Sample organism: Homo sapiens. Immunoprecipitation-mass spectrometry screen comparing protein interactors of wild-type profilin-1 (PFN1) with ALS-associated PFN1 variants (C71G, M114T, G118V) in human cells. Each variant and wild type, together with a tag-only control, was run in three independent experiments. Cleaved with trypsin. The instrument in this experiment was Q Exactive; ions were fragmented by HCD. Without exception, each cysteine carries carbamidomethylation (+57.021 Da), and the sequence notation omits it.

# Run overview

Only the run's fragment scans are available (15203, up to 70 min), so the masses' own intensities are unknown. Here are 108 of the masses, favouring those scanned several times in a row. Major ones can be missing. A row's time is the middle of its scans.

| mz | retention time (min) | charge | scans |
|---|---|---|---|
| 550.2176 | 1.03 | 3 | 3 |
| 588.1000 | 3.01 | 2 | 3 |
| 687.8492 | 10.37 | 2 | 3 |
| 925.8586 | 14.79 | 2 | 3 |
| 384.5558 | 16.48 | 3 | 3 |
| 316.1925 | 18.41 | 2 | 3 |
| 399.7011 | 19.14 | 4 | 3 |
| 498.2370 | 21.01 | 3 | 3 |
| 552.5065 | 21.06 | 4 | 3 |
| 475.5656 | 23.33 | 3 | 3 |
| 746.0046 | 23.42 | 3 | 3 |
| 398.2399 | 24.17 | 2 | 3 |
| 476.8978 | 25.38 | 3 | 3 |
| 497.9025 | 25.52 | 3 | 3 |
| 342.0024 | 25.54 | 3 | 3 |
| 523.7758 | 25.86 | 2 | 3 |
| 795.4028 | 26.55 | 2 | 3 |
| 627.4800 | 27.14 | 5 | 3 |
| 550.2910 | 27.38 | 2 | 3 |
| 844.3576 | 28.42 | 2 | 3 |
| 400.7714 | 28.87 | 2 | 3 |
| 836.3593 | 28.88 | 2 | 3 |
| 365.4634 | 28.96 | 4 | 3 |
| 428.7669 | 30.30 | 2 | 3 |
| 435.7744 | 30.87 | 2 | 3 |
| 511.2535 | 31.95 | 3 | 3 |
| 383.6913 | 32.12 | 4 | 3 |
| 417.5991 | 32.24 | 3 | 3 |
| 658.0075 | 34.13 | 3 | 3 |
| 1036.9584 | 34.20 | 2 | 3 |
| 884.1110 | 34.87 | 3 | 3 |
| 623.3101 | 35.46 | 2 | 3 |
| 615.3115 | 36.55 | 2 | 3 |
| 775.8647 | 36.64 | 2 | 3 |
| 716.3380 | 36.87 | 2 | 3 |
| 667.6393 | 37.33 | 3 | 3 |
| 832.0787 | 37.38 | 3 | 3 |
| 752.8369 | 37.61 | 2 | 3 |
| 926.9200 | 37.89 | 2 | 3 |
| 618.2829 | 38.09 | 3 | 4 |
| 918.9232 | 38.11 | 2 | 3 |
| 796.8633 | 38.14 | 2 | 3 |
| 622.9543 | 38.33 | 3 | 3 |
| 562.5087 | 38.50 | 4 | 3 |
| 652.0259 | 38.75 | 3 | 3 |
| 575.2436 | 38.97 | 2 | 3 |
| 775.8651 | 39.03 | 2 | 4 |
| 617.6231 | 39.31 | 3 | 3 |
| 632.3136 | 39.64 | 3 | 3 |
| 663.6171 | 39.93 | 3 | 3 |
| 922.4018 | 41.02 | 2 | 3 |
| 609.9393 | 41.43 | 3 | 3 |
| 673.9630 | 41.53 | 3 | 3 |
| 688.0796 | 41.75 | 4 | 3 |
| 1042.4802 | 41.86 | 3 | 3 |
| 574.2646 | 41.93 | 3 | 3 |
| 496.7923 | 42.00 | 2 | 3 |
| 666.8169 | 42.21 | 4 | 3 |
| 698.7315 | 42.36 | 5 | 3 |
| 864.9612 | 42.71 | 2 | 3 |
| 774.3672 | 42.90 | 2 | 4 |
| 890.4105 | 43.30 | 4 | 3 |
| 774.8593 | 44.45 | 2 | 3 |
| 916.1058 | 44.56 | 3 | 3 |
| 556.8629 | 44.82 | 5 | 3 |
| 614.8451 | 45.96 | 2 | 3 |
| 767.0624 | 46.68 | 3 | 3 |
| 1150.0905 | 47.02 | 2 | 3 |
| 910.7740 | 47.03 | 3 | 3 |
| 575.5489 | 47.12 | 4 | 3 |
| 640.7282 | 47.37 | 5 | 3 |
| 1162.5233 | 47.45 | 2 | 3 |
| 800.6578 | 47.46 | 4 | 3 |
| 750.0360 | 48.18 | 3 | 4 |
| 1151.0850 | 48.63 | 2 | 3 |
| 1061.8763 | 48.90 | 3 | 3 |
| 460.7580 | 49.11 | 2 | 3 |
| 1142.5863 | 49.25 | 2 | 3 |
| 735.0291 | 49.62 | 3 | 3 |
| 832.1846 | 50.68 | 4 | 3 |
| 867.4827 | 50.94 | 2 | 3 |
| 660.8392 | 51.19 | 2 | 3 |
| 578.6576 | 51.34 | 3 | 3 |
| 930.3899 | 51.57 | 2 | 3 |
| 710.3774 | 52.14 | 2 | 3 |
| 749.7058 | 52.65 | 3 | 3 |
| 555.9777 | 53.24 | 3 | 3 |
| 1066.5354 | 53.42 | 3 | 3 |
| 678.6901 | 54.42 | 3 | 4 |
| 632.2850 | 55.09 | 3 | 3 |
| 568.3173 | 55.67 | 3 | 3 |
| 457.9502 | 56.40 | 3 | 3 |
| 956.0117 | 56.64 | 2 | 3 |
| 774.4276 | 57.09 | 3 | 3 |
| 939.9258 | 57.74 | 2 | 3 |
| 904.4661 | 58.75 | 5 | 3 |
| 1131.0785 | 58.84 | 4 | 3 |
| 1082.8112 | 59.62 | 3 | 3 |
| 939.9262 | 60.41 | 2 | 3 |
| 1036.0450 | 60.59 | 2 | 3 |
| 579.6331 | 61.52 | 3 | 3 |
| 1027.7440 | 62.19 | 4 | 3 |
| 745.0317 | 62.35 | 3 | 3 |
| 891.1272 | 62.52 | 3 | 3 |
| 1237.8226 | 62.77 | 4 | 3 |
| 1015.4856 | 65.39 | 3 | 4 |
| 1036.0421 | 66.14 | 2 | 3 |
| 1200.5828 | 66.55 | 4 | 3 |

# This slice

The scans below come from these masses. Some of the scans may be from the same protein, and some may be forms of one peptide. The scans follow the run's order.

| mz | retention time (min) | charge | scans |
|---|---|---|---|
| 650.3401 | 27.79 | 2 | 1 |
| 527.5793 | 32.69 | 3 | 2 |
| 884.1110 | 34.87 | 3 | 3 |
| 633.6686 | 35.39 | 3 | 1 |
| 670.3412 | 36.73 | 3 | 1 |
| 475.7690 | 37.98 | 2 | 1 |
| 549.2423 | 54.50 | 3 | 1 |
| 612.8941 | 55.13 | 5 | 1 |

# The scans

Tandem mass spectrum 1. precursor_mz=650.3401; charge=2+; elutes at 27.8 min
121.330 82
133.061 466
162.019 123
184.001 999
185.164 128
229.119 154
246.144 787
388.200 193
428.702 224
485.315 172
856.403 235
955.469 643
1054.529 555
Fragment annotation:
mz,ion
133.061,y1
246.144,y2
388.200,b3
856.403,b7
428.702,b7 2+
955.469,b8
1054.529,b9
229.119,y2-NH3
Top hit: KMQPDQQVVIN
Reliability: 0.99
Competing matches: none
Protein: Vasodilator-stimulated phosphoprotein (VASP, P50552)

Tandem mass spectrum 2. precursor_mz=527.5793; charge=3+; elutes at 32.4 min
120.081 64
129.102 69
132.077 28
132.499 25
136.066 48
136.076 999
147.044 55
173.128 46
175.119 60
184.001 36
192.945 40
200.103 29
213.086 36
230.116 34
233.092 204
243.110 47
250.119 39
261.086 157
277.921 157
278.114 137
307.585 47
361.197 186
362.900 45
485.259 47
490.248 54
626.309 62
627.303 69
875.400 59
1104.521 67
Fragment annotation:
mz,ion
175.119,y1
361.197,y2
490.248,y3
627.303,y4
875.400,y6
1104.521,y8
278.114,b2
261.086,b2-NH3
250.119,a2
200.103,int. QA
230.116,int. TQ
243.110,int. NQ
120.081,imm(F)
136.076,imm(Y)
Top hit: YNQATQTFHQ[+0.9840]WR
Reliability: 0.95
Competing matches: none
Protein: Protein enabled homolog (ENAH, Q8N8S7)

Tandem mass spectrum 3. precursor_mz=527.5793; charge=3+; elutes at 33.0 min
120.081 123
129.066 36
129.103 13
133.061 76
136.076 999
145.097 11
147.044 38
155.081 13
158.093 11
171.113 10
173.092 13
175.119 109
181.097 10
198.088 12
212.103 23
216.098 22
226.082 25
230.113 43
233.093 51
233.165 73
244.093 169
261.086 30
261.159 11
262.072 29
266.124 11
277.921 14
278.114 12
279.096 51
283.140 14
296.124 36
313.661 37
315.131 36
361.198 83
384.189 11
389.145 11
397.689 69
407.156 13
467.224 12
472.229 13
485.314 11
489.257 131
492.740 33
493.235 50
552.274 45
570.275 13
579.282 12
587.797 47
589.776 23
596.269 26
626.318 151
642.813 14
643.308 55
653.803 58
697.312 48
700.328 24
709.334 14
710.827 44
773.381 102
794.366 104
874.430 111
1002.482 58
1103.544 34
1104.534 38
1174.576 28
Fragment annotation:
mz,ion
175.119,y1
361.198,y2
489.257,y3
626.318,y4
313.661,y4 2+
773.381,y5
874.430,y6
1002.482,y7
1103.544,y8
552.274,y8 2+
1174.576,y9
587.797,y9 2+
709.334,y11 2+
279.096,b2
407.156,b3
158.093,y1-NH3
472.229,y3-NH3
492.740,y7-H2O 2+
493.235,y7-NH3 2+
579.282,y9-NH3 2+
642.813,y10-H2O 2+
643.308,y10-NH3 2+
700.328,y11-H2O 2+
261.086,b2-H2O
262.072,b2-NH3
389.145,b3-H2O
145.097,int. AT-CO
155.081,int. AT-H2O
173.092,int. AT
212.103,int. TQ-H2O
216.098,int. N[+0.9840]Q-CO
230.113,int. TQ
244.093,int. N[+0.9840]Q
266.124,int. HQ
315.131,int. N[+0.9840]QA
120.081,imm(F)
136.076,imm(Y)
Top hit: YN[+0.9840]QATQTFHQWR
Reliability: 0.80
Competing matches: YNQ[+0.9840]ATQTFHQWR 0.15
Protein: Protein enabled homolog (ENAH, Q8N8S7)

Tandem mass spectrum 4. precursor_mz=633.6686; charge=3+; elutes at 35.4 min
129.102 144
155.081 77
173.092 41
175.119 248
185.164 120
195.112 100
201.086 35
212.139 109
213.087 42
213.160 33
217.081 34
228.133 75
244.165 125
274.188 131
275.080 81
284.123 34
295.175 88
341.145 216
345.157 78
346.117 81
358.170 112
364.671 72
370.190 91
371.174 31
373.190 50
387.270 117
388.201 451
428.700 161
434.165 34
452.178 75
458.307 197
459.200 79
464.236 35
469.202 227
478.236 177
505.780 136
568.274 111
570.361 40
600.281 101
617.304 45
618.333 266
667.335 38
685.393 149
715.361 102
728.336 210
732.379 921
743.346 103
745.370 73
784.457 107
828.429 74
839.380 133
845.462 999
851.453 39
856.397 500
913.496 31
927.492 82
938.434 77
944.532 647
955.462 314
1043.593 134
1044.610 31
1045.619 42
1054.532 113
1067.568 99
Relative to scan 1, this peptide measures about 599.32 Da heavier. Recurring here: that scan's b3, b7, b7 2+, b8 and b9. Shifted by that mass: scan 1's y1 to 732.379 (y6 here), y2 to 845.462 (y7 here).
Fragment annotation:
mz,ion
175.119,y1
274.188,y2
387.270,y3
458.307,y4
618.333,y5
732.379,y6
845.462,y7
944.532,y8
1043.593,y9
388.201,b3
600.281,b5
728.336,b6
364.671,b6 2+
856.397,b7
428.700,b7 2+
955.462,b8
478.236,b8 2+
1054.532,b9
715.361,y6-NH3
828.429,y7-NH3
370.190,b3-H2O
371.174,b3-NH3
938.434,b8-NH3
185.164,int. VI-CO
213.087,int. PD
213.160,int. VI
228.133,int. QV
275.080,int. NC
341.145,int. QPD
345.157,int. CAI
346.117,int. NCA
459.200,int. INCA
469.202,int. QPDQ
568.274,int. PDQQV
667.335,int. PDQQVV
Top hit: KMQPDQQVVINCAIVR
Reliability: 0.99
Competing matches: none
Protein: Vasodilator-stimulated phosphoprotein (VASP, P50552)

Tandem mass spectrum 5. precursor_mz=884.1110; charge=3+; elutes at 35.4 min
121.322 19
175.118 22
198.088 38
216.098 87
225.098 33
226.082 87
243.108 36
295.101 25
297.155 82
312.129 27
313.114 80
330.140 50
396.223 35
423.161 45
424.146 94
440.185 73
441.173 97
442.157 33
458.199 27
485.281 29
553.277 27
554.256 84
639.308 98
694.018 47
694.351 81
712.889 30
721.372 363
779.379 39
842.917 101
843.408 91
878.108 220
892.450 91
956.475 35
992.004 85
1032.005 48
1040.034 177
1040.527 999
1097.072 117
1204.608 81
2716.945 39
Fragment annotation:
mz,ion
175.118,y1
721.372,y12 2+
842.917,y14 2+
892.450,y15 2+
956.475,y16 2+
992.004,y17 2+
1040.527,y18 2+
1097.072,y19 2+
1204.608,y21 2+
243.108,b2
330.140,b3
458.199,b4
1032.005,y18-NH3 2+
225.098,b2-H2O
226.082,b2-NH3
312.129,b3-H2O
313.114,b3-NH3
440.185,b4-H2O
441.173,b4-NH3
553.277,b5-H2O
554.256,b5-NH3
878.108,prec-H2O 3+
198.088,int. SQ-H2O
216.098,int. SQ
297.155,int. PAQ
396.223,int. PAQV
639.308,int. PAQVQN[+0.9840]
Top hit: QNSQLPAQVQN[+0.9840]GPSQEELEIQRR
Reliability: 0.90
Competing matches: none
Protein: Protein enabled homolog (ENAH, Q8N8S7)

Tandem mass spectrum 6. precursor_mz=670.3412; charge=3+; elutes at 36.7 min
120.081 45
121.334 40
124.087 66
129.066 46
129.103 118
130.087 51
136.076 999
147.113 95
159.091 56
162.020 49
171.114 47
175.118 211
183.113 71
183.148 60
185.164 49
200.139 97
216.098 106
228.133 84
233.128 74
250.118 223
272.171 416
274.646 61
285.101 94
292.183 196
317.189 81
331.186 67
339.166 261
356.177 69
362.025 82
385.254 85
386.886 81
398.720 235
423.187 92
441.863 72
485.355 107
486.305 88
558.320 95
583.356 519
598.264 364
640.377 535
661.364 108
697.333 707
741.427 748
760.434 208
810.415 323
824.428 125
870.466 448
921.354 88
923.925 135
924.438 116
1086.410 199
Fragment annotation:
mz,ion
175.118,y1
272.171,y2
385.254,y3
486.305,y4
583.356,y5
292.183,y5 2+
640.377,y6
741.427,y7
870.466,y8
285.101,b2
598.264,b5
697.333,b6
810.415,b7
200.139,int. LN-CO
216.098,int. SQ
228.133,int. LN
Top hit: M[+15.9949]HALEVLNSQETGPTLPR
Reliability: 0.98
Competing matches: none
Protein: Protein enabled homolog (ENAH, Q8N8S7)

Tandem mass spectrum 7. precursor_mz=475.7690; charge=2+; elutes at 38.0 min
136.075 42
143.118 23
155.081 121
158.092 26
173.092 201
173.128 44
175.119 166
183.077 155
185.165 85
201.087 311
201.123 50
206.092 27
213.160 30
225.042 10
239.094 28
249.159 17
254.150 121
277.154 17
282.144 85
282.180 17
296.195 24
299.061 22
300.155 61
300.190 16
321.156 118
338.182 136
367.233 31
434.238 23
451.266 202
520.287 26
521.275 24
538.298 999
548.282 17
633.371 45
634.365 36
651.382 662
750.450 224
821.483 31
Fragment annotation:
mz,ion
175.119,y1
338.182,y2
451.266,y3
538.298,y4
651.382,y5
750.450,y6
821.483,y7
201.087,b2
300.155,b3
158.092,y1-NH3
321.156,y2-NH3
434.238,y3-NH3
520.287,y4-H2O
521.275,y4-NH3
633.371,y5-H2O
183.077,b2-H2O
282.144,b3-H2O
173.092,a2
173.128,int. LS-CO
185.165,int. VL-CO
201.123,int. LS
213.160,int. VL
249.159,int. LY-CO
277.154,int. LY
282.180,int. VLS-H2O
300.190,int. VLS
136.075,imm(Y)
Top hit: EAVLSLYR
Reliability: 0.99
Competing matches: none
Protein: Mitochondrial ribosome and complex I assembly factor AltMIEF1 (MIEF1, L0R8F8)

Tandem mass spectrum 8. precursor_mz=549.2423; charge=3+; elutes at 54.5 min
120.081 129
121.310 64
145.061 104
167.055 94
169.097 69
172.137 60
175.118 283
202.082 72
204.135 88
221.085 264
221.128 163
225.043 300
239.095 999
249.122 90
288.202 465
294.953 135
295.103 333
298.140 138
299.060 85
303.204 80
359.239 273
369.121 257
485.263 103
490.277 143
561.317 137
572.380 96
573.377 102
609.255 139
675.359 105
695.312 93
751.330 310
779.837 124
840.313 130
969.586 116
Fragment annotation:
mz,ion
175.118,y1
359.239,y3
490.277,y4
561.317,y5
675.359,y6
609.255,y10 2+
751.330,y14 2+
779.837,y15 2+
145.061,b2
202.082,b3
840.313,b9
Top hit: SGGGGLMEEMNAMLAR plus a sodium ion in place of a proton (+21.982 Da), site not determined
Reliability: 0.90
Competing matches: none
Protein: Vasodilator-stimulated phosphoprotein (VASP, P50552)

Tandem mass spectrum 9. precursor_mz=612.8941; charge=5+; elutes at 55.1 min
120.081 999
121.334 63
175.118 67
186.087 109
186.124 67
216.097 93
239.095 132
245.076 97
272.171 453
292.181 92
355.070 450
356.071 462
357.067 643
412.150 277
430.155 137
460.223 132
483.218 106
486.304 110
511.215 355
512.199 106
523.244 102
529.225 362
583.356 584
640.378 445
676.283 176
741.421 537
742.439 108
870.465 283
Relative to scan 6, this peptide measures about 1051.43 Da heavier. Shared peaks include scan 6's y1, y2, y4, y5, y5 2+, y6, y7 and y8.
Fragment annotation:
mz,ion
175.118,y1
272.171,y2
486.304,y4
583.356,y5
292.181,y5 2+
640.378,y6
741.421,y7
870.465,y8
245.076,b2
430.155,b4
529.225,b5
412.150,b4-H2O
511.215,b5-H2O
512.199,b5-NH3
186.087,int. AN
216.097,int. SQ
120.081,imm(F)
Top hit: EDANVFASAM[+15.9949]M[+15.9949]HALEVLNSQETGPTLPR
Reliability: 0.90
Competing matches: none
Protein: Protein enabled homolog (ENAH, Q8N8S7)

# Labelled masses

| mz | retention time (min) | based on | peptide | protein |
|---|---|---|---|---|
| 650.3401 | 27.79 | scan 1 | KMQPDQQVVIN | VASP |
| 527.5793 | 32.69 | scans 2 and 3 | YNQATQTFHQ[+0.9840]WR | ENAH |
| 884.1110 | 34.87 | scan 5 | QNSQLPAQVQN[+0.9840]GPSQEELEIQRR | ENAH |
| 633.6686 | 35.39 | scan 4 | KMQPDQQVVINCAIVR | VASP |
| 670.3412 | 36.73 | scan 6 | M[+15.9949]HALEVLNSQETGPTLPR | ENAH |
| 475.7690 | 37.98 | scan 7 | EAVLSLYR | MIEF1 |
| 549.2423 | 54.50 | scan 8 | SGGGGLMEEMNAMLAR and a sodium ion in place of a proton (+21.982 Da), position not fixed by the fragments | VASP |
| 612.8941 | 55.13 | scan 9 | EDANVFASAM[+15.9949]M[+15.9949]HALEVLNSQETGPTLPR | ENAH |

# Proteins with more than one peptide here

- Scans 1, 4 and 8: 3 peptides of Vasodilator-stimulated phosphoprotein (VASP, P50552). These scans cover residues 53-68 and 258-273 of its 380 residues.
- Scans 2, 3, 5, 6 and 9: 4 peptides of Protein enabled homolog (ENAH, Q8N8S7). These scans cover residues 70-81 and 95-145 of its 591 residues.